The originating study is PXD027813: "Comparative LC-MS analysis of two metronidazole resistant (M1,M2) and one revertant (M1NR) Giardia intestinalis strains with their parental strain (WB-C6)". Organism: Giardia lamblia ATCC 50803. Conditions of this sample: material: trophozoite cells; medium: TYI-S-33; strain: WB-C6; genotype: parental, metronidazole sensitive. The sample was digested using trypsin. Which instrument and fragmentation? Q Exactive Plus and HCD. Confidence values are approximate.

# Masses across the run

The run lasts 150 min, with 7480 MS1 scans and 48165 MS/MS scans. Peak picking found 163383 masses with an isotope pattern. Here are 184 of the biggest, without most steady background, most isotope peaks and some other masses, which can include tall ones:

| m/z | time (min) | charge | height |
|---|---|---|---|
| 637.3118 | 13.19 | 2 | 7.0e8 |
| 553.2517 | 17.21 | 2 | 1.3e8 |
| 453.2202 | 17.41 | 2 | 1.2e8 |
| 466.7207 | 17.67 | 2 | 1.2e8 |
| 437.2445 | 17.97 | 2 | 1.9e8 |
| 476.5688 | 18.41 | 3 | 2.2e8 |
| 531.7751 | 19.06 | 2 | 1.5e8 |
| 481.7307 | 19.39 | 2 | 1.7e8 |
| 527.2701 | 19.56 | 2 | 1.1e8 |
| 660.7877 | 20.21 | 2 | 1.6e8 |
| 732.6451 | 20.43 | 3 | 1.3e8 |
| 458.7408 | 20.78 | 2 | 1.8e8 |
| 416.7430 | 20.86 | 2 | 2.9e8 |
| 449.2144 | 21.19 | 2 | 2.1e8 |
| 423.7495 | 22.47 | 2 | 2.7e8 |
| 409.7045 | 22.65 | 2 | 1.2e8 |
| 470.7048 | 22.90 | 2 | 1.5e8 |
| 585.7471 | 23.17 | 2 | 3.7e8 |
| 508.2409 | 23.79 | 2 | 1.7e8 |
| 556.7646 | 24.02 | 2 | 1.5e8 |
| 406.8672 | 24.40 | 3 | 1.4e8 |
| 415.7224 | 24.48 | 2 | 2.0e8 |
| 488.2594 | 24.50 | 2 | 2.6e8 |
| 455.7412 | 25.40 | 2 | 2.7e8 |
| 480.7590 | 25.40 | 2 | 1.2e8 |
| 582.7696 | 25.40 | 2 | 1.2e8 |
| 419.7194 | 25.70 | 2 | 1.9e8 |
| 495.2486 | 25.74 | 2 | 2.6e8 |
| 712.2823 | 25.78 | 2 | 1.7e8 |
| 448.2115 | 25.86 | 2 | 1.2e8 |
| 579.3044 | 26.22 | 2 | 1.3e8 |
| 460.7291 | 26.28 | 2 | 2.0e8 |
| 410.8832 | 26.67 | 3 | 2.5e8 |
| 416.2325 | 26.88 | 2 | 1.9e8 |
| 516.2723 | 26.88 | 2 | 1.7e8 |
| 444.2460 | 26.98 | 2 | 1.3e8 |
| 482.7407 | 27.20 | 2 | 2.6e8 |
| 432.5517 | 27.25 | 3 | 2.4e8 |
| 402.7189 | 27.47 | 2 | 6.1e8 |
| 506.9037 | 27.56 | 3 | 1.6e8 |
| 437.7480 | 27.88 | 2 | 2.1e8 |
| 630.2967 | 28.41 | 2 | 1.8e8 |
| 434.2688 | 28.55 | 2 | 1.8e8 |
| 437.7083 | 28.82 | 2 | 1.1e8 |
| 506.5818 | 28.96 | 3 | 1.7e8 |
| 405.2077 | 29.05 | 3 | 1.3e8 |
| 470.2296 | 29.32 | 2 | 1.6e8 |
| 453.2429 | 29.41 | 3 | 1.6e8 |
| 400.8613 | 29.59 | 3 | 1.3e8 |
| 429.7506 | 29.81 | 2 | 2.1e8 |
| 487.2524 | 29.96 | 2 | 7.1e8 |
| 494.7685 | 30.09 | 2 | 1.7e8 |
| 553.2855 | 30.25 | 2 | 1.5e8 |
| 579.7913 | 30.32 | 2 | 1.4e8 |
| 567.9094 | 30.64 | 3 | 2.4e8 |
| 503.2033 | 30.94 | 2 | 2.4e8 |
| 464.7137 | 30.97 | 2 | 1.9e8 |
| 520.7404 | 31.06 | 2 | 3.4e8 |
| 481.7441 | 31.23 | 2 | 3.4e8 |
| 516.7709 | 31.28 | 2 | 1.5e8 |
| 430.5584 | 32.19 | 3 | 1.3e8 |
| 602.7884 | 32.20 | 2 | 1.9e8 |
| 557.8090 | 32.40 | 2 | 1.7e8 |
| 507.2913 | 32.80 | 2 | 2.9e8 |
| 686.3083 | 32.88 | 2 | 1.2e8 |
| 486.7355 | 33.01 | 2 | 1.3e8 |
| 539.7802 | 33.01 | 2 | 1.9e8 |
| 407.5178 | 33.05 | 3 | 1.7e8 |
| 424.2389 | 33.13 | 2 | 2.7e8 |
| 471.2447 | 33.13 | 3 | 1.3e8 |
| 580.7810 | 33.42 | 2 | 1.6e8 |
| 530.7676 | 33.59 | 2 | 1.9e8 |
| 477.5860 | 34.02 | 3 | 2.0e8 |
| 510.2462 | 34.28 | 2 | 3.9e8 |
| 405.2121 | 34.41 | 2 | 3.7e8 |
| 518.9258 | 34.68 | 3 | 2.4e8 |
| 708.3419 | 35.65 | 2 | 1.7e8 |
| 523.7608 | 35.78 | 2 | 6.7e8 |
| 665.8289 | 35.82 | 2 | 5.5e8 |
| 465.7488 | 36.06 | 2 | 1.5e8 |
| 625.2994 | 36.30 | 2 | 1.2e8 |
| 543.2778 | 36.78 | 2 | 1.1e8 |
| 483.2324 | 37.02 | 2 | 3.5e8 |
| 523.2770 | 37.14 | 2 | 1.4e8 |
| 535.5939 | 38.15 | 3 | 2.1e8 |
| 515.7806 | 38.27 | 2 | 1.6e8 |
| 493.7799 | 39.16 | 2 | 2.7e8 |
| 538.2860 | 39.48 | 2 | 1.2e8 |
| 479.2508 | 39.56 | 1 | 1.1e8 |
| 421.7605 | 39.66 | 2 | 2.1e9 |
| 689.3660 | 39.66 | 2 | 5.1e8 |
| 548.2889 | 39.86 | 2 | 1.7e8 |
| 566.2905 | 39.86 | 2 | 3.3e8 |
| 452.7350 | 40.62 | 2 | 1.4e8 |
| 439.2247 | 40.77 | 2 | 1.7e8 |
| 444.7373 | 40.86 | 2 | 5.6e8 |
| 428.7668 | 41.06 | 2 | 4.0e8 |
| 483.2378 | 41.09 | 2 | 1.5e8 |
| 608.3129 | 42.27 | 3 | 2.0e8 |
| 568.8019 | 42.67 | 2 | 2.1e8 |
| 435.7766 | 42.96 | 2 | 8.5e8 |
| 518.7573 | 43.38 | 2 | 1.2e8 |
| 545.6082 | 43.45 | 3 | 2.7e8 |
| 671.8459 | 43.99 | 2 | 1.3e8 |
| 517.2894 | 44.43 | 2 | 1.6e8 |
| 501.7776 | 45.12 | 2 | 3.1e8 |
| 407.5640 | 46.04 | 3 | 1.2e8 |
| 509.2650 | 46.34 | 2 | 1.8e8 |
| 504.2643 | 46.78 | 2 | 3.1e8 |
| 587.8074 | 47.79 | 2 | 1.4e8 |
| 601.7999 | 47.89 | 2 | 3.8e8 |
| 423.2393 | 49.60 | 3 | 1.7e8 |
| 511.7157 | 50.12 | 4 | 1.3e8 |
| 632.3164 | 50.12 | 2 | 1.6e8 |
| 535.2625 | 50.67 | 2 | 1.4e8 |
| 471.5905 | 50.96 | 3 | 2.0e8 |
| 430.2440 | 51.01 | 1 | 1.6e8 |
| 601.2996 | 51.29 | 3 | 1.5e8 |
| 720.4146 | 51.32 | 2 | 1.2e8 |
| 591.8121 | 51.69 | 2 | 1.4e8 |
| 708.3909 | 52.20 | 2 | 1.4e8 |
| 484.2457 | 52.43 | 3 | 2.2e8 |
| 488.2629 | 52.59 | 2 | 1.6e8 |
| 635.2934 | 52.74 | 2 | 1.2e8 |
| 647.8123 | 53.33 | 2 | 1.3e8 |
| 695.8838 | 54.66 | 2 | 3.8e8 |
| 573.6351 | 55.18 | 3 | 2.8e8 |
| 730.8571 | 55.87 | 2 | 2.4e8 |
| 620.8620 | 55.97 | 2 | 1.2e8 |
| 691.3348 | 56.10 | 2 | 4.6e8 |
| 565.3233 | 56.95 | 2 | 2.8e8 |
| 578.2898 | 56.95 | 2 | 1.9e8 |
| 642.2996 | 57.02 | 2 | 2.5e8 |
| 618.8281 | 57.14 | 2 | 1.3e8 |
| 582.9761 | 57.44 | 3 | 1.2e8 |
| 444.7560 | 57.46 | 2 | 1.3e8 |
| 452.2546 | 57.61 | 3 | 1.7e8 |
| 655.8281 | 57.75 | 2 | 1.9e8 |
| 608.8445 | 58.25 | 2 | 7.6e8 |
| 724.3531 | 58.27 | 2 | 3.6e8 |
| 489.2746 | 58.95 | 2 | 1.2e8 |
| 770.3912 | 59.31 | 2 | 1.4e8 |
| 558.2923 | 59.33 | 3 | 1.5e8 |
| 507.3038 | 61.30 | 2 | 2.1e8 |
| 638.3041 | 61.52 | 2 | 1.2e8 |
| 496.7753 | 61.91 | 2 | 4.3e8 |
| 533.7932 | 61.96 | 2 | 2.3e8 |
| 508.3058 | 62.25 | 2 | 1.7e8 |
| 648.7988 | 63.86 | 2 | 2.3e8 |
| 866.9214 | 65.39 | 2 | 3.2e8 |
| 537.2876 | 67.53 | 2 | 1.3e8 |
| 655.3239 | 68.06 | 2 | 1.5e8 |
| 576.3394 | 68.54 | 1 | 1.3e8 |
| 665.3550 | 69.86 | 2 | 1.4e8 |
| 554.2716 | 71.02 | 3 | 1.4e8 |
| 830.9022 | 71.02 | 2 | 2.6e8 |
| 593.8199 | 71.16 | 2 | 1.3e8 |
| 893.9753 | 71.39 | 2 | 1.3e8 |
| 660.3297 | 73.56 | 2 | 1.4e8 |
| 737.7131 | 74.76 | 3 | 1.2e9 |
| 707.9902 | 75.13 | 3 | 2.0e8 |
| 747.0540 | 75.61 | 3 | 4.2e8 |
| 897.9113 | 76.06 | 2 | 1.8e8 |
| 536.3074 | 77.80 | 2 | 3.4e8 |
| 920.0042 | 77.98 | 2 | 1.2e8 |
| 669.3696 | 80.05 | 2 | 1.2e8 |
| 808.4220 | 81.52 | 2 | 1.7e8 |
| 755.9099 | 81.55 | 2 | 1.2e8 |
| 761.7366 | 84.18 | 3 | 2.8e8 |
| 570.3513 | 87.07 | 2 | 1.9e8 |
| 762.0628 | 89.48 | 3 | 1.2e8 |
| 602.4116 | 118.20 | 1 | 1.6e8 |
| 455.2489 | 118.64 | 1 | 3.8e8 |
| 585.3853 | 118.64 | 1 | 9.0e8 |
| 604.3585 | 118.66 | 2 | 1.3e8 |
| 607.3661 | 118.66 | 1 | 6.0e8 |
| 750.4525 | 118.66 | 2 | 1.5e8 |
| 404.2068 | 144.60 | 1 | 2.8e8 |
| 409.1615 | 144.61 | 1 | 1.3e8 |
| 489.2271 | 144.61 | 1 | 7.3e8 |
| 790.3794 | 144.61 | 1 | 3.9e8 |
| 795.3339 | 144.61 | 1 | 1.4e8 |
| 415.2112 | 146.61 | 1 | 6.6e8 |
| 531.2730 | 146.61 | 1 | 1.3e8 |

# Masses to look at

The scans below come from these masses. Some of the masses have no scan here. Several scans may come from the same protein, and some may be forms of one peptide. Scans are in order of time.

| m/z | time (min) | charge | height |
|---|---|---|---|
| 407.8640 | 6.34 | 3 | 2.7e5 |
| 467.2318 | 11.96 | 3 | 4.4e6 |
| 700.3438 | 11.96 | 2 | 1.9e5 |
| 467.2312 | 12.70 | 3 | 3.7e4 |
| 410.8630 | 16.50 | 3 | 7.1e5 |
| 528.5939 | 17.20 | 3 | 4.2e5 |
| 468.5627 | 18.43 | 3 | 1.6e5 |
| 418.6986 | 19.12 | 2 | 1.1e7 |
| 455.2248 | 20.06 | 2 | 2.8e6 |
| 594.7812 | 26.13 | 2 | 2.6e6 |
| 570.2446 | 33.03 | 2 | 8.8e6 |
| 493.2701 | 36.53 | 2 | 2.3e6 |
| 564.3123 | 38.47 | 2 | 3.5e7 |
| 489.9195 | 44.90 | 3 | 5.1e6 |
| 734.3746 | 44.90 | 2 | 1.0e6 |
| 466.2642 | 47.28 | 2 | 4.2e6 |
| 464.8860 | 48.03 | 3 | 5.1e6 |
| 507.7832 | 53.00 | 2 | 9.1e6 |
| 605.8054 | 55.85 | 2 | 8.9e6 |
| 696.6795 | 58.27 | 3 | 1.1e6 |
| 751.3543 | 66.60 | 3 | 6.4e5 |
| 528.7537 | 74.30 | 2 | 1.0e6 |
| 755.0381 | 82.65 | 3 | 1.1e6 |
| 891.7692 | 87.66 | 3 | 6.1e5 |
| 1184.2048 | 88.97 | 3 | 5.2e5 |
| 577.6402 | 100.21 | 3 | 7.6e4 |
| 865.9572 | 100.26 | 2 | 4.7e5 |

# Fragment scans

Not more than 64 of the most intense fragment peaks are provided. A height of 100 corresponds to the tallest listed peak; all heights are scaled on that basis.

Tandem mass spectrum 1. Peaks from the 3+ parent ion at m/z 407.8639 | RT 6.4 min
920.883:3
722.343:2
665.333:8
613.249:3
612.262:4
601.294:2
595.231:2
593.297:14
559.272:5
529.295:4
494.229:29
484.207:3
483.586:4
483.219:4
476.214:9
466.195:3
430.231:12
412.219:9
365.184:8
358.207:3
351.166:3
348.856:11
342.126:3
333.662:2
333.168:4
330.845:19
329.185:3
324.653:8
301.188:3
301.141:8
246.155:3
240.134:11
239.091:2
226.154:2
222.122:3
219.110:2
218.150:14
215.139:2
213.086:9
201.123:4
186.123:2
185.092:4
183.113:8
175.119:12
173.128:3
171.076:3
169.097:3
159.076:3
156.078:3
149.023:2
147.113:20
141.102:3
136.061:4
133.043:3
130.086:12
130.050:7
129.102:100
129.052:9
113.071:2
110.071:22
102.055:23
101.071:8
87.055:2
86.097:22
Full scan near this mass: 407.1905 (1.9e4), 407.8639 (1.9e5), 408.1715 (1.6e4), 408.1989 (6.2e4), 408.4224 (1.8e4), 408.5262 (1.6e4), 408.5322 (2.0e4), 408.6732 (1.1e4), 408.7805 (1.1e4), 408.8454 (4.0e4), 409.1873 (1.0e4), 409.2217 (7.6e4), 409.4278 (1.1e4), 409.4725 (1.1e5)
Ions assigned: 147.113: y1+ +K, 218.150: y2+ +A, 365.184: y3+ +M[+15.9949], 494.229: y4+ +E, 593.297: y5+ +V, 722.343: y6+ +E, 483.219: y8++ +EN, 129.102: y1-H2O+, 130.086: y1-NH3+, 201.123: y2-NH3+, 301.188: y3-CH4SO+, 430.231: y4-CH4SO+, 476.214: y4-H2O+, 240.134: b2-NH3+, 185.092: b3-NH3++, 612.262: b5-NH3+, 101.071: a1+, 358.207: a3+, 87.055: imm. N, 102.055: imm. E
Best candidate: QKENEVEM[+15.9949]AK (prob. 99%)
Protein: Uncharacterized protein (GL50803_0015499, A8B8S8)

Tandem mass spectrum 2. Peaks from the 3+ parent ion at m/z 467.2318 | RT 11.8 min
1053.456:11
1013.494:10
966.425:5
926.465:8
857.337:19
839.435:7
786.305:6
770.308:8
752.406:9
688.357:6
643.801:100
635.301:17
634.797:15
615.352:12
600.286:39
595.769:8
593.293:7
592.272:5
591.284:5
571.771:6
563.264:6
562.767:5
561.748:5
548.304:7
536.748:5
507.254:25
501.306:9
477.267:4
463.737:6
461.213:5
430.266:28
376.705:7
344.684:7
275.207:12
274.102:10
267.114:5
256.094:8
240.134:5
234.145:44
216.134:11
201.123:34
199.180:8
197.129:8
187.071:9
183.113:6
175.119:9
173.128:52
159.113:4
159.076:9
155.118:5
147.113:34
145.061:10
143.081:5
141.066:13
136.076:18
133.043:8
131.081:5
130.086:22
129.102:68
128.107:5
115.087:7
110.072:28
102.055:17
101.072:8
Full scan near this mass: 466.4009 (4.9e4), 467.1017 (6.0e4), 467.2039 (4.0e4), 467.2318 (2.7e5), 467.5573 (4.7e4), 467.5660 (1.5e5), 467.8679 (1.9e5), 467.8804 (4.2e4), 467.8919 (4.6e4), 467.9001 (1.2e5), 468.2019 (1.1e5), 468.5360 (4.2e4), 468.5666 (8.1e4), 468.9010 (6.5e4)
Ions assigned: 147.113: y1+ +K, 234.145: y2+ +S, 430.266: y4+ +PV, 501.306: y5+ +A, 615.352: y6+ +N, 752.406: y7+ +H, 376.705: y7++, 839.435: y8+ +S, 926.465: y9+ +S, 463.737: y9++, 1013.494: y10+ +S, 507.254: y10++, 571.771: y11++ +E, 600.286: y12++ +G, 643.801: y13++ +S, 201.123: b2+ +IS, 129.102: y1-H2O+, 130.086: y1-NH3+, 216.134: y2-H2O+, 562.767: y11-H2O++, 563.264: y11-NH3++, 591.284: y12-H2O++, 634.797: y13-H2O++, 183.113: b2-H2O+, 240.134: b3-H2O+, 173.128: a2+, 145.061: internal SG, 159.076: internal GE-CO, 187.071: internal GE, 197.129: internal PV, 256.094: internal SGE-H2O, 274.102: internal SGE, 102.055: imm. E, 110.072: imm. H, 635.301: y13-H2O++ isotope
Best candidate: ISGESSSHNAPVSK (prob. 99%)
Protein: Uncharacterized protein (GL50803_0016504, A8BA54)

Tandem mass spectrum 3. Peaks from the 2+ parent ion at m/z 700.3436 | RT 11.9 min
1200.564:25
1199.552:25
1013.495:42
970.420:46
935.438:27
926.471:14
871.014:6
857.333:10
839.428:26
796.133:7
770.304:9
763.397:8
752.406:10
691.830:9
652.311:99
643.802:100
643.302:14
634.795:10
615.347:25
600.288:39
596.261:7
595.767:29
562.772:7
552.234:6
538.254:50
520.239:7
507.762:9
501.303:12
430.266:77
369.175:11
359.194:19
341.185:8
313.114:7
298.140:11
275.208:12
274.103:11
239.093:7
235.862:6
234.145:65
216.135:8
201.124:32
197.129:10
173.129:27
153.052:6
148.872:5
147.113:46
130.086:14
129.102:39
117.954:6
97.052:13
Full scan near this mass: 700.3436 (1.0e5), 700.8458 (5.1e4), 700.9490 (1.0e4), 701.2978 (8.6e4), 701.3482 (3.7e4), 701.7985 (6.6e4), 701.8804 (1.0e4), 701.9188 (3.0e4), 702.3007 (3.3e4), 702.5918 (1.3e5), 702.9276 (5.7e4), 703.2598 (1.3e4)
Same neutral mass as scan 2, at another charge and at about the same time. The peaks in common include scan 2's y5+, y6+, y7+, y8+, y9+, y10+, y12++ and y13++.
Ions assigned: 147.113: y1+ +K, 234.145: y2+ +S, 430.266: y4+ +PV, 501.303: y5+ +A, 615.347: y6+ +N, 752.406: y7+ +H, 839.428: y8+ +S, 926.471: y9+ +S, 1013.495: y10+ +S, 1199.552: y12+ +GE, 600.288: y12++, 643.802: y13++ +S, 201.124: b2+ +IS, 970.420: b10+, 129.102: y1-H2O+, 130.086: y1-NH3+, 216.135: y2-H2O+, 562.772: y11-H2O++, 634.795: y13-H2O++, 369.175: b4-H2O+, 173.129: a2+, 691.830: precursor-NH3++, 197.129: internal PV, 274.103: internal SGE, 1200.564: y12+ isotope
Best candidate: ISGESSSHNAPVSK (prob. 99%)
Protein: Uncharacterized protein (GL50803_0016504, A8BA54)

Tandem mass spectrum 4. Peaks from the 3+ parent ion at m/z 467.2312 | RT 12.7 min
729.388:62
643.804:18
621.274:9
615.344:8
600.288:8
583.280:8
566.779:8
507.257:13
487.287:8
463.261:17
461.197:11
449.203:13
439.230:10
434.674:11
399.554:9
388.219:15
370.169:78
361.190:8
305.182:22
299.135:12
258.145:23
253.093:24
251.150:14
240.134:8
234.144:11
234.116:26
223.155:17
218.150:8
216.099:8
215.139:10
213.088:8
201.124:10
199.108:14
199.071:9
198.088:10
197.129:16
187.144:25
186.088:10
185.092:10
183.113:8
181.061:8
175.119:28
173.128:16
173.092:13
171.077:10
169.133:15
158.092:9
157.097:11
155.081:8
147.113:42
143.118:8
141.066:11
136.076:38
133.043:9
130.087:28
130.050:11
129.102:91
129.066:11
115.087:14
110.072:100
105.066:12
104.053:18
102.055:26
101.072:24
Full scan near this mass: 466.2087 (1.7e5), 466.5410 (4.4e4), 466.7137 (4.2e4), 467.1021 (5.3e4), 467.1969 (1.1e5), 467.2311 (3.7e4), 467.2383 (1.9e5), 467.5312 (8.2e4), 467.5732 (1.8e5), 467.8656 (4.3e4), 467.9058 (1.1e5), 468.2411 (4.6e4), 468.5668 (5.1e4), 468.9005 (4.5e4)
Same neutral mass as scan 3, in a different charge state. Shared peaks include scan 3's b2+, y1+, y2+, y6+, y12++ and y13++.
Ions assigned: 147.113: y1+ +K, 234.144: y2+ +S, 615.344: y6+, 507.257: y10++, 600.288: y12++ +GE, 643.804: y13++ +S, 201.124: b2+ +IS, 258.145: b3+ +G, 129.102: y1-H2O+, 130.087: y1-NH3+, 183.113: b2-H2O+, 240.134: b3-H2O+, 173.128: a2+, 102.055: imm. E, 110.072: imm. H
Best candidate: ISGESSSHNAPVSK (prob. 99%)
Protein: Uncharacterized protein (GL50803_0016504, A8BA54)

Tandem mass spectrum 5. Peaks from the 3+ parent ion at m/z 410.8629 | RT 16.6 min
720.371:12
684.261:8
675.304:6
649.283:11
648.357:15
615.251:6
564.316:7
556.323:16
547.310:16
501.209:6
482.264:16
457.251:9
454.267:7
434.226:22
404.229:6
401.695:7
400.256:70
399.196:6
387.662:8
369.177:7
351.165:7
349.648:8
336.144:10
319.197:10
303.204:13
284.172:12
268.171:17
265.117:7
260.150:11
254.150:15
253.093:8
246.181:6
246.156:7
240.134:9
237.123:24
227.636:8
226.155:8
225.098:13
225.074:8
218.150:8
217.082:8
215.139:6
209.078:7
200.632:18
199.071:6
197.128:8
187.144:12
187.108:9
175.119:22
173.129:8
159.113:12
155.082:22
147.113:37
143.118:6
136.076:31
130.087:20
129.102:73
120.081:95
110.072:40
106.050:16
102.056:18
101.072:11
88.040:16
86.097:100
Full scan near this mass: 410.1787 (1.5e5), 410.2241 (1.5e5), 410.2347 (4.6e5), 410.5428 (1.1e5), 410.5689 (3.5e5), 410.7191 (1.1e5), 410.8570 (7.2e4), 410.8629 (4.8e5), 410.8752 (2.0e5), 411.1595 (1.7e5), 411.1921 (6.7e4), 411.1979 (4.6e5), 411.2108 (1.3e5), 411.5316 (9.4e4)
Ions assigned: 147.113: y1+ +K, 246.181: y2+ +V, 303.204: y3+ +G, 400.256: y4+ +P, 200.632: y4++, 501.209: b4+, 615.251: b5+ +N, 129.102: y1-H2O+, 130.087: y1-NH3+, 349.648: b6-H2O++, 254.150: internal PGV, 369.177: internal DPGV, 88.040: imm. D, 102.056: imm. E, 110.072: imm. H, 120.081: imm. F
Best candidate: FSHENTDPGVK (prob. 99%)
Protein: Uncharacterized protein (GL50803_0016504, A8BA54)

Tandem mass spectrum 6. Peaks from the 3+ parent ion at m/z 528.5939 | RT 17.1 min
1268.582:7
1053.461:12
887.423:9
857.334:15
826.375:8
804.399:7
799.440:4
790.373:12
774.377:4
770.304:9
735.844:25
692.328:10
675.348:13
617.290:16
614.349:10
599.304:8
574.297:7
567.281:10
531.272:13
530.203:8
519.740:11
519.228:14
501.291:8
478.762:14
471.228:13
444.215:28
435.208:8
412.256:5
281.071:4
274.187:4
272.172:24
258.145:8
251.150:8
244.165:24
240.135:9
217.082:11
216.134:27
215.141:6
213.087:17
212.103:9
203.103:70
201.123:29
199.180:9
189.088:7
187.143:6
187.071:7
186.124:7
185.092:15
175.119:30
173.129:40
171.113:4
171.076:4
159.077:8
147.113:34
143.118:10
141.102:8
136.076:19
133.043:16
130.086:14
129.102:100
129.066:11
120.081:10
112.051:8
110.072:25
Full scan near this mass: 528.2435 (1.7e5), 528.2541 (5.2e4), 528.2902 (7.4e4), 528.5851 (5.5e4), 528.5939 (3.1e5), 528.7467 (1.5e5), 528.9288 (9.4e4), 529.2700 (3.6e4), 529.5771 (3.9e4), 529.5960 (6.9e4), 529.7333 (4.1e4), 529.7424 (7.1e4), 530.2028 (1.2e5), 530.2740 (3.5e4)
Compared with scan 2, this peptide measures about 184.09 Da heavier. The peaks in common include that scan's b2+. Shifted by that mass, divided by the ion's charge: scan 2's y4+ to 614.349 (y6+ here), y6+ to 799.440 (y8+ here), y10++ to 599.304 (y12++ here), y12++ to 692.328 (y14++ here), y13++ to 735.844 (y15++ here).
Ions assigned: 203.103: y2+ +PS, 614.349: y6+, 799.440: y8+ +NA, 599.304: y12++, 692.328: y14++ +GE, 735.844: y15++ +S, 201.123: b2+ +IS, 258.145: b3+ +G, 185.092: y2-H2O+, 240.135: b3-H2O+, 173.129: a2+, 412.256: internal PVSK, 110.072: imm. H
Best candidate: ISGESSSHNAPVSKPS (prob. 90%)
Protein: Uncharacterized protein (GL50803_0016504, A8BA54)

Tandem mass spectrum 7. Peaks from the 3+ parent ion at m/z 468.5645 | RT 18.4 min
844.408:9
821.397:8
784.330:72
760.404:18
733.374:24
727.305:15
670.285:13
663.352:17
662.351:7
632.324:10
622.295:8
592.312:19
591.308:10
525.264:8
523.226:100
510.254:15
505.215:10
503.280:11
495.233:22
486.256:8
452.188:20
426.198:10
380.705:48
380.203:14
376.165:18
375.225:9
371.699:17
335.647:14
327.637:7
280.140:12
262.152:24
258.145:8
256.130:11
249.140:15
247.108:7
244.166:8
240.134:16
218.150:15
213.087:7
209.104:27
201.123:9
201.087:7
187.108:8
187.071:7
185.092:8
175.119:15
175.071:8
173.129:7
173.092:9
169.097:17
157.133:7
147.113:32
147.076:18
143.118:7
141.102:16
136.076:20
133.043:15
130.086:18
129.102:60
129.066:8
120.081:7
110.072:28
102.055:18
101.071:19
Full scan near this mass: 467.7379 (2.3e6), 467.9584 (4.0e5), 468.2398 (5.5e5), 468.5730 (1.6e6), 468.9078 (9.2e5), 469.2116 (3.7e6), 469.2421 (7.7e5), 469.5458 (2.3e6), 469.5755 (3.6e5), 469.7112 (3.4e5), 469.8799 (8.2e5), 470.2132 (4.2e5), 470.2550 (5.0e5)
Ions assigned: 175.119: y1+ +R, 262.152: y2+ +S, 591.308: y5+ +SLE, 662.351: y6+ +A, 101.071: a1+, 102.055: imm. E
Best candidate: QLEQENASLESR (prob. 90%)

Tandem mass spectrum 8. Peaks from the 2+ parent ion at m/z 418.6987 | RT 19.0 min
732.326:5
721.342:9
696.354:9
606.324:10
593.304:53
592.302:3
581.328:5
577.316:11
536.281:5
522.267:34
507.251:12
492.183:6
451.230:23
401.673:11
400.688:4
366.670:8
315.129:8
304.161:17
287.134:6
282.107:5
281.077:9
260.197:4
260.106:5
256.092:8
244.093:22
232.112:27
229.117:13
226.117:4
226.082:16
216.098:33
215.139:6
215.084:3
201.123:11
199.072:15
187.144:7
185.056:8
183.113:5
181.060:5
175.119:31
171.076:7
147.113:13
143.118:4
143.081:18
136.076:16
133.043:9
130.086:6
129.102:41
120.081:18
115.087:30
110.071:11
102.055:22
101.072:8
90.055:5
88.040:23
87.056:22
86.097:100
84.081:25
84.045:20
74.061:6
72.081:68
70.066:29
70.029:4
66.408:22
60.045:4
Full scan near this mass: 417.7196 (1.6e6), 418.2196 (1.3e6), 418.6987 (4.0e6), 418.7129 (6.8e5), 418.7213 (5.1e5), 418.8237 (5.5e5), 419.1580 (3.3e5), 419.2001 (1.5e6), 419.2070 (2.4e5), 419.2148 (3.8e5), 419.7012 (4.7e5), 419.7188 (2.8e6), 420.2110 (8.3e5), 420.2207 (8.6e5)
Ions assigned: 175.119: y1+ +R, 304.161: y2+ +E, 451.230: y3+ +F, 522.267: y4+ +A, 593.304: y5+ +A, 244.093: b2+ +NE, 315.129: b3+ +A, 226.082: b2-H2O+, 87.056: a1+, 216.098: a2+, 287.134: a3+, 84.045: imm. E-H2O, 102.055: imm. E, 120.081: imm. F
Best candidate: NEAAFER (prob. 99%)
Protein: Uncharacterized protein (GL50803_0015499, A8B8S8)

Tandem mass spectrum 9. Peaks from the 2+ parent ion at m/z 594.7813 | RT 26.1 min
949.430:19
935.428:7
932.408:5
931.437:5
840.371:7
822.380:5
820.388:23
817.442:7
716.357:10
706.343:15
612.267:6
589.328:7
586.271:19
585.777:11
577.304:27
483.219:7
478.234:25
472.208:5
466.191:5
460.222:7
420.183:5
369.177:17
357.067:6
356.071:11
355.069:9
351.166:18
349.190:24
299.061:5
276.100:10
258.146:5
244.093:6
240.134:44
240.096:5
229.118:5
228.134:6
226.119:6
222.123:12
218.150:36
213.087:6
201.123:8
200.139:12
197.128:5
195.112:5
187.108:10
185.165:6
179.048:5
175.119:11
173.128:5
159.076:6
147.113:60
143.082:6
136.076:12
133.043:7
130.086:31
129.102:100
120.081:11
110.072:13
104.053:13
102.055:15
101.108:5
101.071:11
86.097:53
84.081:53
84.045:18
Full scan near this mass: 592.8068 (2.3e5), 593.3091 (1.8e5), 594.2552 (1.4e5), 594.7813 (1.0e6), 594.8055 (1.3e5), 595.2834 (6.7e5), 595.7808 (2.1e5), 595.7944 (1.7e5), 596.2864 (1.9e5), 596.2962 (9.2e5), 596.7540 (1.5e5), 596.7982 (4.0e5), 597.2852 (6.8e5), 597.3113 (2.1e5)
Ions assigned: 147.113: y1+ +K, 218.150: y2+ +A, 349.190: y3+ +M, 478.234: y4+ +E, 577.304: y5+ +V, 706.343: y6+ +E, 820.388: y7+ +N, 949.430: y8+ +E, 240.134: b2+ +[-17.0265]-QK, 369.177: b3+ +E, 483.219: b4+ +N, 612.267: b5+ +E, 840.371: b7+ +VE, 129.102: y1-H2O+, 130.086: y1-NH3+, 200.139: y2-H2O+, 201.123: y2-NH3+, 460.222: y4-H2O+, 932.408: y8-NH3+, 222.123: b2-H2O+, 351.166: b3-H2O+, 466.191: b4-NH3+, 84.045: a1+, 585.777: precursor-H2O++, 586.271: precursor-NH3++, 229.118: internal EV, 244.093: internal EN, 258.146: internal KE, 472.208: internal ENEV, 84.081: imm. K-NH3, 101.071: imm. Q, 101.108: imm. K, 102.055: imm. E, 104.053: imm. M
Best candidate: [-17.0265]-QKENEVEMAK (prob. 99%)
Protein: Uncharacterized protein (GL50803_0015499, A8B8S8)

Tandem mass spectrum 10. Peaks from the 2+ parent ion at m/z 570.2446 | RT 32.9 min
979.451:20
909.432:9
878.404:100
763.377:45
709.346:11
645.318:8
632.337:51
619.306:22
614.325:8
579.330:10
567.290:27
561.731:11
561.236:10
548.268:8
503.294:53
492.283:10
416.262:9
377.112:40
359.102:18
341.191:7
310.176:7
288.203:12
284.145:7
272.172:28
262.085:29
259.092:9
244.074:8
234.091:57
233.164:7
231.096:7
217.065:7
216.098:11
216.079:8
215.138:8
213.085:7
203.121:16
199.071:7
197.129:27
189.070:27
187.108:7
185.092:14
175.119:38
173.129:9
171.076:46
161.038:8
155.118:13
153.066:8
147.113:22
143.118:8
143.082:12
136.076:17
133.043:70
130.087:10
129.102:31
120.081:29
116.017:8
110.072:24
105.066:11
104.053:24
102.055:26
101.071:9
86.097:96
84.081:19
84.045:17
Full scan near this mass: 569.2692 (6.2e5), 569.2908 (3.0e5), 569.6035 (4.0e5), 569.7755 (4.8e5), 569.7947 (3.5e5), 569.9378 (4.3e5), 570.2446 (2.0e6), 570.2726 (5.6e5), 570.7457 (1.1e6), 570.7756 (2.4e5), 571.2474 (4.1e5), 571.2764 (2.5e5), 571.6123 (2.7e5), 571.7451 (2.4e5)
Ions assigned: 175.119: y1+ +R, 288.203: y2+ +L, 416.262: y3+ +Q, 503.294: y4+ +S, 632.337: y5+ +E, 763.377: y6+ +M, 878.404: y7+ +D, 979.451: y8+ +T, 262.085: b2+ +C[+57.0215]T, 377.112: b3+ +D, 614.325: y5-H2O+, 244.074: b2-H2O+, 359.102: b3-H2O+, 133.043: a1+, 234.091: a2+, 561.236: precursor-H2O++, 561.731: precursor-NH3++, 216.098: internal SQ, 84.045: imm. E-H2O, 86.097: imm. L/I, 101.071: imm. Q, 102.055: imm. E, 104.053: imm. M
Best candidate: C[+57.0215]TDMESQLR (prob. 99%)
Protein: Uncharacterized protein (GL50803_0015499, A8B8S8)

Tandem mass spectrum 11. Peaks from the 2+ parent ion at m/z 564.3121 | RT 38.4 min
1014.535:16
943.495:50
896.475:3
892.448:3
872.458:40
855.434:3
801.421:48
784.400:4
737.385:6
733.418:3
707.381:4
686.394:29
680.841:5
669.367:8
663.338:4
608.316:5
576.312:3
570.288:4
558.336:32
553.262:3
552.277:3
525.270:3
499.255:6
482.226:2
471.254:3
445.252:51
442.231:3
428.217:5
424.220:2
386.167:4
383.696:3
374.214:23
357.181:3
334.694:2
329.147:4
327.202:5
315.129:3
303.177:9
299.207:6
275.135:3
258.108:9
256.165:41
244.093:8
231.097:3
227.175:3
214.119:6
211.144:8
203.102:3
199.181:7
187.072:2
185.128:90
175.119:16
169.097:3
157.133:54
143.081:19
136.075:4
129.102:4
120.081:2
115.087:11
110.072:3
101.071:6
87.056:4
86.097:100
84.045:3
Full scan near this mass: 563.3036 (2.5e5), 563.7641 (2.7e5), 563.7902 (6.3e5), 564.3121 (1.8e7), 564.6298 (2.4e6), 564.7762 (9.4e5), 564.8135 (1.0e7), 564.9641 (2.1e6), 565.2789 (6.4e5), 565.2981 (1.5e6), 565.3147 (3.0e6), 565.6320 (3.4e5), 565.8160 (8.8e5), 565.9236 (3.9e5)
Ions assigned: 175.119: y1+ +R, 303.177: y2+ +Q, 374.214: y3+ +A, 445.252: y4+ +A, 558.336: y5+ +L, 686.394: y6+ +Q, 801.421: y7+ +D, 872.458: y8+ +A, 943.495: y9+ +A, 1014.535: y10+ +A, 185.128: b2+ +LA, 256.165: b3+ +A, 327.202: b4+ +A, 442.231: b5+ +D, 570.288: b6+ +Q, 669.367: y6-NH3+, 784.400: y7-NH3+, 855.434: y8-NH3+, 499.255: y10-NH3++, 424.220: b5-H2O+, 552.277: b6-H2O+, 553.262: b6-NH3+, 737.385: b8-NH3+, 157.133: a2+, 299.207: a4+, 115.087: internal AA-CO, 143.081: internal AA, 187.072: internal AD, 214.119: internal AAA, 244.093: internal DQ, 258.108: internal AAD, 315.129: internal ADQ, 329.147: internal AAAD, 386.167: internal AADQ, 84.045: imm. Q-NH3, 86.097: imm. L/I, 101.071: imm. Q
Best candidate: LAAADQLAAQR (prob. 99%)
Protein: Uncharacterized protein (GL50803_0015499, A8B8S8)

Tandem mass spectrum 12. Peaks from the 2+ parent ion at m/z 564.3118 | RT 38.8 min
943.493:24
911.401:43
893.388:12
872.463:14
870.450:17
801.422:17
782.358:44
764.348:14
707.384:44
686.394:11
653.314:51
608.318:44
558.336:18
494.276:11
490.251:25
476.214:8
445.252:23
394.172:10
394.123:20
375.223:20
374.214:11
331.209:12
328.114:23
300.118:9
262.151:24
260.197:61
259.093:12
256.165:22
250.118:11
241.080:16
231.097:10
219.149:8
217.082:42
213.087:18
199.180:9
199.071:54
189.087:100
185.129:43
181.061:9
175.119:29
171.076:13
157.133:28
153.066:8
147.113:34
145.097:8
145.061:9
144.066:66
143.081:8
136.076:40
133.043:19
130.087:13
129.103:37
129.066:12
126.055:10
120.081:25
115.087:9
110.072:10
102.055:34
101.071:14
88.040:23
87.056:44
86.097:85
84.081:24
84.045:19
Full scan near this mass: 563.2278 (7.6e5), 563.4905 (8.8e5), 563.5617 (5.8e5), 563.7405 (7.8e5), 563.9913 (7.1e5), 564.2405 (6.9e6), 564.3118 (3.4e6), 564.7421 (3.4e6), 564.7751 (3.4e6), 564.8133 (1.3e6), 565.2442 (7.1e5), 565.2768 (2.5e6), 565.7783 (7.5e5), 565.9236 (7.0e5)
Same precursor as scan 11 and at about the same time. The peaks in common include scan 11's y1+, y3+, y4+, y5+, y6+, y7+, y8+ and y9+.
Ions assigned: 175.119: y1+ +R, 374.214: y3+ +AQ, 445.252: y4+ +A, 558.336: y5+ +L, 686.394: y6+ +Q, 801.422: y7+ +D, 872.463: y8+ +A, 943.493: y9+ +A, 185.129: b2+ +LA, 256.165: b3+ +A, 157.133: a2+, 84.045: imm. Q-NH3, 86.097: imm. L/I, 88.040: imm. D, 101.071: imm. Q
Best candidate: LAAADQLAAQR (prob. 99%)
Protein: Uncharacterized protein (GL50803_0015499, A8B8S8)

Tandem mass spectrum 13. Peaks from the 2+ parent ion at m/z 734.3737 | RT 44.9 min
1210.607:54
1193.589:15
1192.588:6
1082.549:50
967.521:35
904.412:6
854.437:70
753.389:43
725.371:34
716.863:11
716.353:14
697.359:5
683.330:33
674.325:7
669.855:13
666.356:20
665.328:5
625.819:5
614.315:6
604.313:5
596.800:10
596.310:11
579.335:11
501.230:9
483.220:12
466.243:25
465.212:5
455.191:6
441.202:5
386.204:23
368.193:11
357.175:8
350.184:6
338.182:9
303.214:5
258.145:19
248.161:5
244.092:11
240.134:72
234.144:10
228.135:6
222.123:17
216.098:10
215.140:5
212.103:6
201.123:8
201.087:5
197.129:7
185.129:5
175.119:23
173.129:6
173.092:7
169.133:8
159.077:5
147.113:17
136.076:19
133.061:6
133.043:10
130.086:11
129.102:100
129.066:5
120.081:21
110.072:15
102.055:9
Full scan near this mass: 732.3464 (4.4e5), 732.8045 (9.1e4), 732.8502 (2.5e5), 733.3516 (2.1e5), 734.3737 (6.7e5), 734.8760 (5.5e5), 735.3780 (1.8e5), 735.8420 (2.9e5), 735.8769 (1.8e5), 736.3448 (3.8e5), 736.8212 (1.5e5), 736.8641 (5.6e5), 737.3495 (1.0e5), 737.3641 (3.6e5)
Ions assigned: 175.119: y1+ +R, 338.182: y2+ +Y, 466.243: y4+ +GA, 666.356: y6+ +SI, 753.389: y7+ +S, 854.437: y8+ +T, 967.521: y9+ +L, 1082.549: y10+ +D, 1210.607: y11+ +Q, 669.855: y12++ +K, 258.145: b2+ +EK, 386.204: b3+ +Q, 501.230: b4+ +D, 614.315: b5+ +L, 1192.588: y11-H2O+, 1193.589: y11-NH3+, 596.800: y11-H2O++, 240.134: b2-H2O+, 368.193: b3-H2O+, 483.220: b4-H2O+, 596.310: b5-H2O+, 102.055: a1+, 725.371: precursor-H2O++, 129.066: internal GA, 173.129: internal SI-CO, 197.129: internal LT-H2O, 201.123: internal SI, 215.140: internal LT, 216.098: internal QD-CO, 244.092: internal QD, 357.175: internal QDL, 136.076: imm. Y
Best candidate: EKQDLTSSIGAYR (prob. 99%)
Protein: Uncharacterized protein (GL50803_0015499, A8B8S8)

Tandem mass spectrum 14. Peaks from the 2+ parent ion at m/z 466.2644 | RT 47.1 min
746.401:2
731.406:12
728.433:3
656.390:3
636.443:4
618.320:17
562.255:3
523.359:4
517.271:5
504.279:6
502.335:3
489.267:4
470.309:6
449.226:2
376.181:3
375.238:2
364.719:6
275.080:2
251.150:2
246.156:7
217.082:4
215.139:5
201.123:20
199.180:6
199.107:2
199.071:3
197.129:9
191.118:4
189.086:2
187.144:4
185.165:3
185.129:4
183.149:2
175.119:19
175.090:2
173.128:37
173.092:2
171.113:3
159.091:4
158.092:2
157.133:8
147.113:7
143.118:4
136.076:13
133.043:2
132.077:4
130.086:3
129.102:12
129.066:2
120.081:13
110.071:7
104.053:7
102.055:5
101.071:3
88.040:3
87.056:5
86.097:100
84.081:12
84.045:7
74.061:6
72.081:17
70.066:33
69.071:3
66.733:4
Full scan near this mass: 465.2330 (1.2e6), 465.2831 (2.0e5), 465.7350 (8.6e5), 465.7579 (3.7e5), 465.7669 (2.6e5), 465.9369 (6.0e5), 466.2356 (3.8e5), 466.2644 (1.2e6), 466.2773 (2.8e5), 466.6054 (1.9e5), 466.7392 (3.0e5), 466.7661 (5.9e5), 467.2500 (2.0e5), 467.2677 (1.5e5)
Ions assigned: 175.119: y1+ +R, 517.271: y4+ +NID, 618.320: y5+ +T, 731.406: y6+ +I, 201.123: b2+ +SL, 158.092: y1-NH3+, 173.128: a2+, 187.144: internal IT-CO, 197.129: internal IT-H2O, 215.139: internal IT, 74.061: imm. T, 86.097: imm. L/I, 87.056: imm. N, 88.040: imm. D
Best candidate: SLITNIDR (prob. 65%)
Protein: Uncharacterized protein (GL50803_0015499, A8B8S8), if the peptide is right

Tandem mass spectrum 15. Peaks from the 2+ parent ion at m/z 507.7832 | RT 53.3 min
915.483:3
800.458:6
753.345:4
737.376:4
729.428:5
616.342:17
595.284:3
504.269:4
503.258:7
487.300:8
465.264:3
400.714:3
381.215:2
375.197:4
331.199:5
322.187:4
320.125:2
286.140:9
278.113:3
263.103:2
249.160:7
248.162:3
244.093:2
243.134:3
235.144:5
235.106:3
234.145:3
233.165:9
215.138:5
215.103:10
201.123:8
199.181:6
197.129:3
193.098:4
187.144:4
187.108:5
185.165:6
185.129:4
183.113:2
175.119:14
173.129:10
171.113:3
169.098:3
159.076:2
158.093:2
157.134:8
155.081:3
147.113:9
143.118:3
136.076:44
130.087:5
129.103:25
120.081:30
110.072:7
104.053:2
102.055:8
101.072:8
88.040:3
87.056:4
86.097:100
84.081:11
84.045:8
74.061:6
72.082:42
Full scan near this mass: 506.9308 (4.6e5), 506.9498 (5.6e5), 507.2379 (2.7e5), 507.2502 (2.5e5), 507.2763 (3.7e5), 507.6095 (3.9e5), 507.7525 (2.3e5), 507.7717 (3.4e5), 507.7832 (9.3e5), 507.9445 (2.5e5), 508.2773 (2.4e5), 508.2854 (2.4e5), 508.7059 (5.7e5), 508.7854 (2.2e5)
Ions assigned: 175.119: y1+ +R, 487.300: y5+, 616.342: y6+ +E, 729.428: y7+ +L, 800.458: y8+ +A, 915.483: y9+ +D, 215.103: b2+ +VD, 286.140: b3+ +A, 158.093: y1-NH3+, 381.215: b4-H2O+, 187.108: a2+, 157.134: internal AL-CO, 185.129: internal AL, 215.138: internal LE-CO, 243.134: internal LE, 72.082: imm. V, 84.045: imm. E-H2O, 86.097: imm. L/I, 88.040: imm. D, 102.055: imm. E
Best candidate: VDALEGALAR (prob. 99%)
Protein: Uncharacterized protein (GL50803_0015499, A8B8S8)

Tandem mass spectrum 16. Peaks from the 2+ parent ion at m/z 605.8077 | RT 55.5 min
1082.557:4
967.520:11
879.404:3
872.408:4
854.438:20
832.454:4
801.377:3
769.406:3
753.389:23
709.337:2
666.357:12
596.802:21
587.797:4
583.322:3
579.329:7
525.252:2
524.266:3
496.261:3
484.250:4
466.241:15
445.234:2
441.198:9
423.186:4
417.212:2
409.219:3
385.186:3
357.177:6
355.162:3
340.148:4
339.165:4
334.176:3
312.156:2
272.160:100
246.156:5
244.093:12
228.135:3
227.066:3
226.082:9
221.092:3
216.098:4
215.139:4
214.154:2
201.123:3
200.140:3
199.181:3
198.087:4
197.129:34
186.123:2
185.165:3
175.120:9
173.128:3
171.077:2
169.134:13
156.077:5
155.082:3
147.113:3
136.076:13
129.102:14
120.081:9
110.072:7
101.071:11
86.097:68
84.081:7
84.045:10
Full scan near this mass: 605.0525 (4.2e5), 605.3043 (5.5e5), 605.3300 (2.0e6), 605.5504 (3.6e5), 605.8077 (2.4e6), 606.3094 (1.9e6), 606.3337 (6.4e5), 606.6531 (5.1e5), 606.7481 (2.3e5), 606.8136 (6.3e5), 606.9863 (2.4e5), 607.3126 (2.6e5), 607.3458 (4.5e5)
Against scan 13, this peptide measures about 257.13 Da lighter. Shared peaks include that scan's y1+, y4+, y6+, y7+, y8+, y9+ and y10+. Shifted by that mass: scan 13's b4+ to 244.093 (b2+ here), b5+ to 357.177 (b3+ here).
Ions assigned: 175.120: y1+ +R, 409.219: y3+ +AY, 466.241: y4+ +G, 579.329: y5+ +I, 666.357: y6+ +S, 753.389: y7+ +S, 854.438: y8+ +T, 967.520: y9+ +L, 1082.557: y10+ +D, 244.093: b2+ +QD, 357.177: b3+ +L, 226.082: b2-H2O+, 227.066: b2-NH3+, 339.165: b3-H2O+, 340.148: b3-NH3+, 441.198: b4-NH3+, 101.071: a1+, 216.098: a2+, 596.802: precursor-H2O++, 173.128: internal SI-CO, 197.129: internal LT-H2O, 201.123: internal SI, 215.139: internal LT, 84.045: imm. Q-NH3, 86.097: imm. L/I, 136.076: imm. Y
Best candidate: QDLTSSIGAYR (prob. 98%)
Protein: Uncharacterized protein (GL50803_0015499, A8B8S8)

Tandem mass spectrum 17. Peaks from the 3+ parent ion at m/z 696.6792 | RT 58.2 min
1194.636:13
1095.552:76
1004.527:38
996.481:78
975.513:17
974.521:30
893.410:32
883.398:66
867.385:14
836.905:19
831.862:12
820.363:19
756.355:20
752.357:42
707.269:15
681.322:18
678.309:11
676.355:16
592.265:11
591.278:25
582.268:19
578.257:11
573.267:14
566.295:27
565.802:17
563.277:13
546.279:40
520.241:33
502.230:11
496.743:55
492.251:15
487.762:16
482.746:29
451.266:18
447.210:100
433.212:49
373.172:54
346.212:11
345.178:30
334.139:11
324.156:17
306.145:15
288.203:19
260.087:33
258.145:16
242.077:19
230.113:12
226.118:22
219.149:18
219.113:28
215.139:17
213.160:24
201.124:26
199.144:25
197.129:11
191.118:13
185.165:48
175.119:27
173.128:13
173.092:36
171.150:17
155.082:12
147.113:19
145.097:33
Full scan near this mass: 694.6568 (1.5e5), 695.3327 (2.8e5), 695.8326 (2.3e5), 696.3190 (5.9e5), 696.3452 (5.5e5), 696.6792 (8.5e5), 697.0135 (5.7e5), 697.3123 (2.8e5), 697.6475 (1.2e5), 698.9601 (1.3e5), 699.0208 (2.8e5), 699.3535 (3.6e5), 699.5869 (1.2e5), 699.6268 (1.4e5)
Ions assigned: 175.119: y1+ +R, 451.266: y3+ +IY, 566.295: y4+ +D, 681.322: y5+ +D, 752.357: y6+ +A, 883.398: y7+ +M, 996.481: y8+ +I, 1095.552: y9+ +V, 836.905: y14++, 173.092: b2+ +TA, 756.355: b7+, 893.410: b8+ +H, 447.210: b8++, 496.743: b9++ +V, 546.279: b10++ +V, 155.082: b2-H2O+, 145.097: a2+, 171.150: internal VV-CO, 185.165: internal VI-CO, 199.144: internal VV, 213.160: internal VI, 578.257: internal PEDHV
Best candidate: TANKPEDHVVIMADDIYR as its M+1 isotope (prob. 99%)
Protein: Uncharacterized protein (GL50803_0016504, A8BA54)

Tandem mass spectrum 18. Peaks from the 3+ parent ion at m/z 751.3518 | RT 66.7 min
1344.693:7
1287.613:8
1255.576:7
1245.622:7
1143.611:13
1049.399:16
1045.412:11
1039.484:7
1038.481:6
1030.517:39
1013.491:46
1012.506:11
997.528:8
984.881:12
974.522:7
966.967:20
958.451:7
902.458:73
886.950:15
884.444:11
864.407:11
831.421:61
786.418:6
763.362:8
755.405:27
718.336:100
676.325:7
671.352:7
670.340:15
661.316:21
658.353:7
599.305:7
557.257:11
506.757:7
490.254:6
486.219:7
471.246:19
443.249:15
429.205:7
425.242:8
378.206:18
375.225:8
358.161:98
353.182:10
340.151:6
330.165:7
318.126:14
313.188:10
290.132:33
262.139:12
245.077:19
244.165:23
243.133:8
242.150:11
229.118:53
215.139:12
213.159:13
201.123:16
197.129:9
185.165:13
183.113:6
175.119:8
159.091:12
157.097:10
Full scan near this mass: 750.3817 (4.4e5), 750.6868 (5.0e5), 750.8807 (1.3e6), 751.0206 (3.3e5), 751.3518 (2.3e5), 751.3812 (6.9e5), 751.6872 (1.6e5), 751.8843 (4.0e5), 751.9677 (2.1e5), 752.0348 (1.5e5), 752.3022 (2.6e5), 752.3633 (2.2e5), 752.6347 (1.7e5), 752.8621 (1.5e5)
Ions assigned: nothing assigned
Best candidate: no confident match
Several fragments fit a peptide of similar m/z: LDEIQALGGNDLDK [z=2] - 229.118: b2+, 262.139: y2+, 358.161: b3+, 375.225: y3+, 471.246: b4+, 490.254: y4+, 599.305: b5+, 661.316: y6+, 670.340: b6+, 718.336: y7+, 831.421: y8+, 902.458: y9+, 1030.517: y10+

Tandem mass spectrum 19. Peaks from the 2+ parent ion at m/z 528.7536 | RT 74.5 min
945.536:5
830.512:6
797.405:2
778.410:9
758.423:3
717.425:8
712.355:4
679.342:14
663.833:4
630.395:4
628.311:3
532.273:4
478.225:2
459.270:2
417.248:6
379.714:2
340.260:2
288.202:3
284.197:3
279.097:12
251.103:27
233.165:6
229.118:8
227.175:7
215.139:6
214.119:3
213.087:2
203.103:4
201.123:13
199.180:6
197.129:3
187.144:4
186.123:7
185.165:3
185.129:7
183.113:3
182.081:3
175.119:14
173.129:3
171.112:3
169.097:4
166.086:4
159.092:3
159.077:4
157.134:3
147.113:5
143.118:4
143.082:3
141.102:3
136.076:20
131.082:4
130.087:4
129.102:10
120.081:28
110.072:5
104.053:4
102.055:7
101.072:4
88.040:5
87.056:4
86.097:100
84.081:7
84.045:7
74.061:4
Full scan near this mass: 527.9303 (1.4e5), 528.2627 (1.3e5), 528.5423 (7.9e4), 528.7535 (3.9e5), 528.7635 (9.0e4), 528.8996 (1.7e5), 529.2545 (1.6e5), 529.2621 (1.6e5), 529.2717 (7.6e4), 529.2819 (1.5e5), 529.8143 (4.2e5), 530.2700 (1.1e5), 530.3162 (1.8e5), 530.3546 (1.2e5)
Ions assigned: 175.119: y1+ +R, 417.248: y3+ +LE, 532.273: y4+ +D, 679.342: y5+ +F, 778.410: y6+ +V, 279.097: b2+ +DY, 88.040: a1+, 251.103: a2+, 201.123: internal DL-CO, 229.118: internal DL, 84.045: imm. E-H2O, 86.097: imm. L/I, 102.055: imm. E, 120.081: imm. F, 136.076: imm. Y
Best candidate: DYVFDLER (prob. 98%)
Protein: Uncharacterized protein (GL50803_004323, A8BUW4)

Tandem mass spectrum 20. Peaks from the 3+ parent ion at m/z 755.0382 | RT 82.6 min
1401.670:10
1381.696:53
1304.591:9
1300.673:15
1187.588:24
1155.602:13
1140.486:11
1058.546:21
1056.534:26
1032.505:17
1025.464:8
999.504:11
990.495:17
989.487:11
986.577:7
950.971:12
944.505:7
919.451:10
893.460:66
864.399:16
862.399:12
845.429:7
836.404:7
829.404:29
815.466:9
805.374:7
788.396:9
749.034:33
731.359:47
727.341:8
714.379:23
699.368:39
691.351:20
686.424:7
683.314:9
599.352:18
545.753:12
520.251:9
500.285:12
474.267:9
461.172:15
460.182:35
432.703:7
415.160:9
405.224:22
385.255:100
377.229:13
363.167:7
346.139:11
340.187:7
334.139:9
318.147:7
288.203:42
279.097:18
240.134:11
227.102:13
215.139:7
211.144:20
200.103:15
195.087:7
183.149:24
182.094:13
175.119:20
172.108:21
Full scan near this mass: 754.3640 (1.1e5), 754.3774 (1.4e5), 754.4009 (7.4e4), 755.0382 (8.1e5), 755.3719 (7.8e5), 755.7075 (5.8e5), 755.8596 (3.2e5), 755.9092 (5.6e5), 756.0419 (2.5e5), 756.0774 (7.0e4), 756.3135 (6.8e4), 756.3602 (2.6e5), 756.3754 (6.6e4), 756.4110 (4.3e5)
Ions assigned: 175.119: y1+ +R, 288.203: y2+ +L, 385.255: y3+ +P, 500.285: y4+ +D, 599.352: y5+ +V, 714.379: y6+ +D, 829.404: y7+ +D, 999.504: y9+ +GL, 1056.534: y10+ +G, 1155.602: y11+ +V, 1381.696: y13+ +PE, 691.351: y13++, 788.396: y15++ +GH, 893.460: y17++ +PL, 950.971: y18++ +D, 1032.505: y19++ +Y, 200.103: b2+ +QA, 363.167: b3+ +Y, 182.094: b2-H2O+, 346.139: b3-NH3+, 460.182: b4-H2O+, 727.341: b7-H2O+, 864.399: b8-H2O+, 432.703: b8-H2O++, 545.753: b10-H2O++, 1304.591: b13-NH3+, 172.108: a2+, 749.034: precursor-H2O+++, 195.087: internal GH, 227.102: internal PE, 279.097: internal YD, 405.224: internal PLGH
Best candidate: QAYDPLGHPEVGGLDDVDPLR (prob. 99%)
Protein: Uncharacterized protein (GL50803_004323, A8BUW4)
Probable second peptide in the scan: LPLENEELVADLR [z=2] - 211.144: b2+, 474.267: y4+, 686.424: y6+, 815.466: y7+, 944.505: y8+, 1058.546: y9+, 1187.588: y10+, 1300.673: y11+

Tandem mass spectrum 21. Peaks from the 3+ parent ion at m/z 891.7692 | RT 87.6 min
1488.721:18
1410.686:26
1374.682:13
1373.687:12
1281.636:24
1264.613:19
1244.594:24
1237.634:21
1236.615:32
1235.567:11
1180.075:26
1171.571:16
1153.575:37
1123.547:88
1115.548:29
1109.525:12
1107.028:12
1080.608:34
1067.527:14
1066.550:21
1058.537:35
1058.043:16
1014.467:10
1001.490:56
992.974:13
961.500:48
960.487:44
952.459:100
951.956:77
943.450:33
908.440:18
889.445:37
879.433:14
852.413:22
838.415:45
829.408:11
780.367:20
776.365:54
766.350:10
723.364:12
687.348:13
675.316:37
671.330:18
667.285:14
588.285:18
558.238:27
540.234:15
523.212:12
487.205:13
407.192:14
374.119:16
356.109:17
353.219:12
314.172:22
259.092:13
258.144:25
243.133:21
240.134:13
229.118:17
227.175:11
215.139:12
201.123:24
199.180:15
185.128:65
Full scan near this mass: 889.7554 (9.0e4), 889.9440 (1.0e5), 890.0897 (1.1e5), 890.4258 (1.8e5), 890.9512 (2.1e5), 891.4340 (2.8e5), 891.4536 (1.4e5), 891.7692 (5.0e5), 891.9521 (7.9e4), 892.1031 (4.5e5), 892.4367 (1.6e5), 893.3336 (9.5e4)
Ions assigned: 588.285: y5+, 675.316: y6+ +S, 776.365: y7+ +T, 889.445: y8+ +L, 960.487: y9+ +A, 1123.547: y10+ +Y, 1373.687: y12+ +HI, 687.348: y12++, 1488.721: y13+ +D, 908.440: y16++ +NNV, 951.956: y17++ +S, 1001.490: y18++ +V, 1058.043: y19++ +L, 1115.548: y20++ +D, 1180.075: y21++ +E, 1244.594: y22++ +E, 185.128: b2+ +AL, 314.172: b3+ +E, 558.238: b5+ +ED, 671.330: b6+ +L, 943.450: y9-NH3+, 992.974: y18-NH3++, 1107.028: y20-NH3++, 540.234: b5-H2O+, 201.123: internal DL-CO, 215.139: internal LT, 229.118: internal DL, 243.133: internal LE, 259.092: internal EE, 356.109: internal EED-H2O, 374.119: internal EED, 487.205: internal LEED, 952.459: y17++ isotope, 1058.537: y19++ isotope, 1374.682: y12+ isotope
Best candidate: ALEEDLVSNNVDHIYALTSNANNR as its M+1 isotope (prob. 99%)
Protein: Uncharacterized protein (GL50803_0015499, A8B8S8)

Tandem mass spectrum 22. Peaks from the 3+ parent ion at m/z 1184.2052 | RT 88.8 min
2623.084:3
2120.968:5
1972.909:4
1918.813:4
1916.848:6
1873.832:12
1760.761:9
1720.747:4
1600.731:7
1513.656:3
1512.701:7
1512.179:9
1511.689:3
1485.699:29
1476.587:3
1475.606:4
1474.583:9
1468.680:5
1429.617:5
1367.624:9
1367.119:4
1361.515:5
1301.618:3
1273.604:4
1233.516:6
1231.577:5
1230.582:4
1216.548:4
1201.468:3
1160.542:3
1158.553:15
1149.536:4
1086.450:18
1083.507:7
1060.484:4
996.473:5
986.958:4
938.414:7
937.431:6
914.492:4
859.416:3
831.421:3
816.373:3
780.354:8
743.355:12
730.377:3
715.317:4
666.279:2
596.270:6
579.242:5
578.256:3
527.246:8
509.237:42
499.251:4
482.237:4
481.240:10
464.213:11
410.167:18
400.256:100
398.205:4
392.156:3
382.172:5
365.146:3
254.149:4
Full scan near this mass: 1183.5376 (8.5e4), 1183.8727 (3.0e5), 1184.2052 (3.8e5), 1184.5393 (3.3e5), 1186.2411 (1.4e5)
Ions assigned: 400.256: y4+, 730.377: y7+ +NTD, 859.416: y8+ +E, 996.473: y9+ +H, 1083.507: y10+ +S, 1230.582: y11+ +F, 1301.618: y12+ +A, 1485.699: y14+ +PS, 743.355: y14++, 1600.731: y15+ +D, 1760.761: y16+ +C[+57.0215], 1873.832: y17+ +L, 937.431: y17++, 1972.909: y18+ +V, 986.958: y18++, 1060.484: y19++ +F, 1158.553: y21++ +PV, 1367.119: y25++, 1511.689: y28++ +STT, 527.246: b5+, 715.317: b7+ +ST, 816.373: b8+ +T, 1233.516: b12+, 1429.617: b14+ +PV, 1468.680: y14-NH3+, 1149.536: y21-H2O++, 410.167: b4-H2O+, 509.237: b5-H2O+, 596.270: b6-H2O+, 499.251: a5+, 254.149: internal PGV, 398.205: internal PSNV, 1231.577: y11+ isotope, 1367.624: y25++ isotope, 1512.179: y28++ isotope
Best candidate: EPSNVSTTGMNDPVFVLC[+57.0215]DPSAFSHENTDPGVK as its M+2 isotope (prob. 99%)
Protein: Uncharacterized protein (GL50803_0016504, A8BA54)

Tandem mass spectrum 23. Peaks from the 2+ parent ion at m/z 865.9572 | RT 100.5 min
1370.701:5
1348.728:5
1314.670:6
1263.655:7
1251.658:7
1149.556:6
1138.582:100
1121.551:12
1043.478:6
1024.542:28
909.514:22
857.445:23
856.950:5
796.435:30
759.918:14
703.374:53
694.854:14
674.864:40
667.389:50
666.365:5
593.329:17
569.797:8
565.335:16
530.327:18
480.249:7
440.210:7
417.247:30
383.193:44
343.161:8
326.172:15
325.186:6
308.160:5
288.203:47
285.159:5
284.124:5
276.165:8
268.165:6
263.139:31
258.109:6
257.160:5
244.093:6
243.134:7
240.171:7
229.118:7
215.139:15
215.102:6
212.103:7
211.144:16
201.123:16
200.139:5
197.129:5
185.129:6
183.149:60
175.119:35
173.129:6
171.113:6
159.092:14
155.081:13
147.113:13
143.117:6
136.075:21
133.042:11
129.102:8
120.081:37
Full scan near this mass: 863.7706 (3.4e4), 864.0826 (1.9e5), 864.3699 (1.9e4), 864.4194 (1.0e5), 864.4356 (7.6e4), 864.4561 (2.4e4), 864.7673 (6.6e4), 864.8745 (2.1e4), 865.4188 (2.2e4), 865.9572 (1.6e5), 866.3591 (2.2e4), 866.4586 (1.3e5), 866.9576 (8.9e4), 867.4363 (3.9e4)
Ions assigned: 175.119: y1+ +R, 288.203: y2+ +L, 417.247: y3+ +E, 530.327: y4+ +L, 667.389: y5+ +H, 796.435: y6+ +E, 909.514: y7+ +L, 1024.542: y8+ +D, 1138.582: y9+ +N, 569.797: y9++, 1251.658: y10+ +I, 1348.728: y11+ +P, 674.864: y11++, 703.374: y12++ +G, 759.918: y13++ +L, 326.172: b3+ +[-17.0265]-QTL, 383.193: b4+ +G, 480.249: b5+ +P, 593.329: b6+ +I, 1314.670: b12+, 1121.551: y9-NH3+, 694.854: y12-NH3++, 308.160: b3-H2O+, 565.335: a6+, 856.950: precursor-H2O++, 857.445: precursor-NH3++, 143.117: internal LG-CO, 155.081: internal GP, 171.113: internal LG, 183.149: internal PI-CO, 197.129: internal TL-H2O, 201.123: internal DL-CO, 211.144: internal PI, 215.139: internal TL, 229.118: internal DL, 243.134: internal LE, 268.165: internal LGP, 325.186: internal PIN, 343.161: internal IND
Best candidate: [-17.0265]-QTLGPINDLEHLELR (prob. 99%)
Protein: Uncharacterized protein (GL50803_0015499, A8B8S8)

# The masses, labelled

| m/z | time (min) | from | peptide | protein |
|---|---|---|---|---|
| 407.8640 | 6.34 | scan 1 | QKENEVEM[+15.9949]AK | Uncharacterized protein (A8B8S8) |
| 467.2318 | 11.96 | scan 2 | ISGESSSHNAPVSK | Uncharacterized protein (A8BA54) |
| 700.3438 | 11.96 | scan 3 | ISGESSSHNAPVSK | Uncharacterized protein (A8BA54) |
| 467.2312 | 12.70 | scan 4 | ISGESSSHNAPVSK | Uncharacterized protein (A8BA54) |
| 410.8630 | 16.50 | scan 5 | FSHENTDPGVK | Uncharacterized protein (A8BA54) |
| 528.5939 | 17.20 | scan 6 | ISGESSSHNAPVSKPS | Uncharacterized protein (A8BA54) |
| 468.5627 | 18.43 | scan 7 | QLEQENASLESR | - |
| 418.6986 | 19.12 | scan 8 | NEAAFER | Uncharacterized protein (A8B8S8) |
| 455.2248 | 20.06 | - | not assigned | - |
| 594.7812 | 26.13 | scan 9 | [-17.0265]-QKENEVEMAK | Uncharacterized protein (A8B8S8) |
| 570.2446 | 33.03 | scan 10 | C[+57.0215]TDMESQLR | Uncharacterized protein (A8B8S8) |
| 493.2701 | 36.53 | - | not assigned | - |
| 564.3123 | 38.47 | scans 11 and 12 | LAAADQLAAQR | Uncharacterized protein (A8B8S8) |
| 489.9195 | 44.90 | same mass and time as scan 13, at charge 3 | EKQDLTSSIGAYR | Uncharacterized protein (A8B8S8) |
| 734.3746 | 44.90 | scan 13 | EKQDLTSSIGAYR | Uncharacterized protein (A8B8S8) |
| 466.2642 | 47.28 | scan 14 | SLITNIDR (uncertain) | Uncharacterized protein (A8B8S8), if the peptide is right |
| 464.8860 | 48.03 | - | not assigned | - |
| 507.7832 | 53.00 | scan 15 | VDALEGALAR | Uncharacterized protein (A8B8S8) |
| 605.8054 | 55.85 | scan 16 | QDLTSSIGAYR | Uncharacterized protein (A8B8S8) |
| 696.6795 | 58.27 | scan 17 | TANKPEDHVVIMADDIYR as its M+1 isotope | Uncharacterized protein (A8BA54) |
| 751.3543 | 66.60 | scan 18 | not assigned | - |
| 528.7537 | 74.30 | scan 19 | DYVFDLER | Uncharacterized protein (A8BUW4) |
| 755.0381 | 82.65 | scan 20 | QAYDPLGHPEVGGLDDVDPLR | Uncharacterized protein (A8BUW4) |
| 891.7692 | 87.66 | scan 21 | ALEEDLVSNNVDHIYALTSNANNR as its M+1 isotope | Uncharacterized protein (A8B8S8) |
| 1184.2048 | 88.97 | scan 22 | EPSNVSTTGMNDPVFVLC[+57.0215]DPSAFSHENTDPGVK as its M+2 isotope | Uncharacterized protein (A8BA54) |
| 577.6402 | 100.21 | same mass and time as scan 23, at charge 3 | [-17.0265]-QTLGPINDLEHLELR | Uncharacterized protein (A8B8S8) |
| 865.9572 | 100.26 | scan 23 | [-17.0265]-QTLGPINDLEHLELR | Uncharacterized protein (A8B8S8) |

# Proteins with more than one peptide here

- Scans 1, 8, 9, 10, 11, 12, 13, 15, 16, 21 and 23: 9 peptides of Uncharacterized protein (GL50803_0015499, A8B8S8). These scans cover residues 46-60, 88-97, 107-116, 148-160, 191-199, 241-247, 257-267 and 349-372 of its 431 residues. Scan 14 may belong here too.
- Scans 2, 3, 4, 5, 6, 17 and 22: 5 peptides of Uncharacterized protein (GL50803_0016504, A8BA54). These scans cover residues 763-811 and 837-854 of its 886 residues.
- Scans 19 and 20: 2 peptides of Uncharacterized protein (GL50803_004323, A8BUW4). These scans cover residues 157-177 and 324-331 of its 386 residues.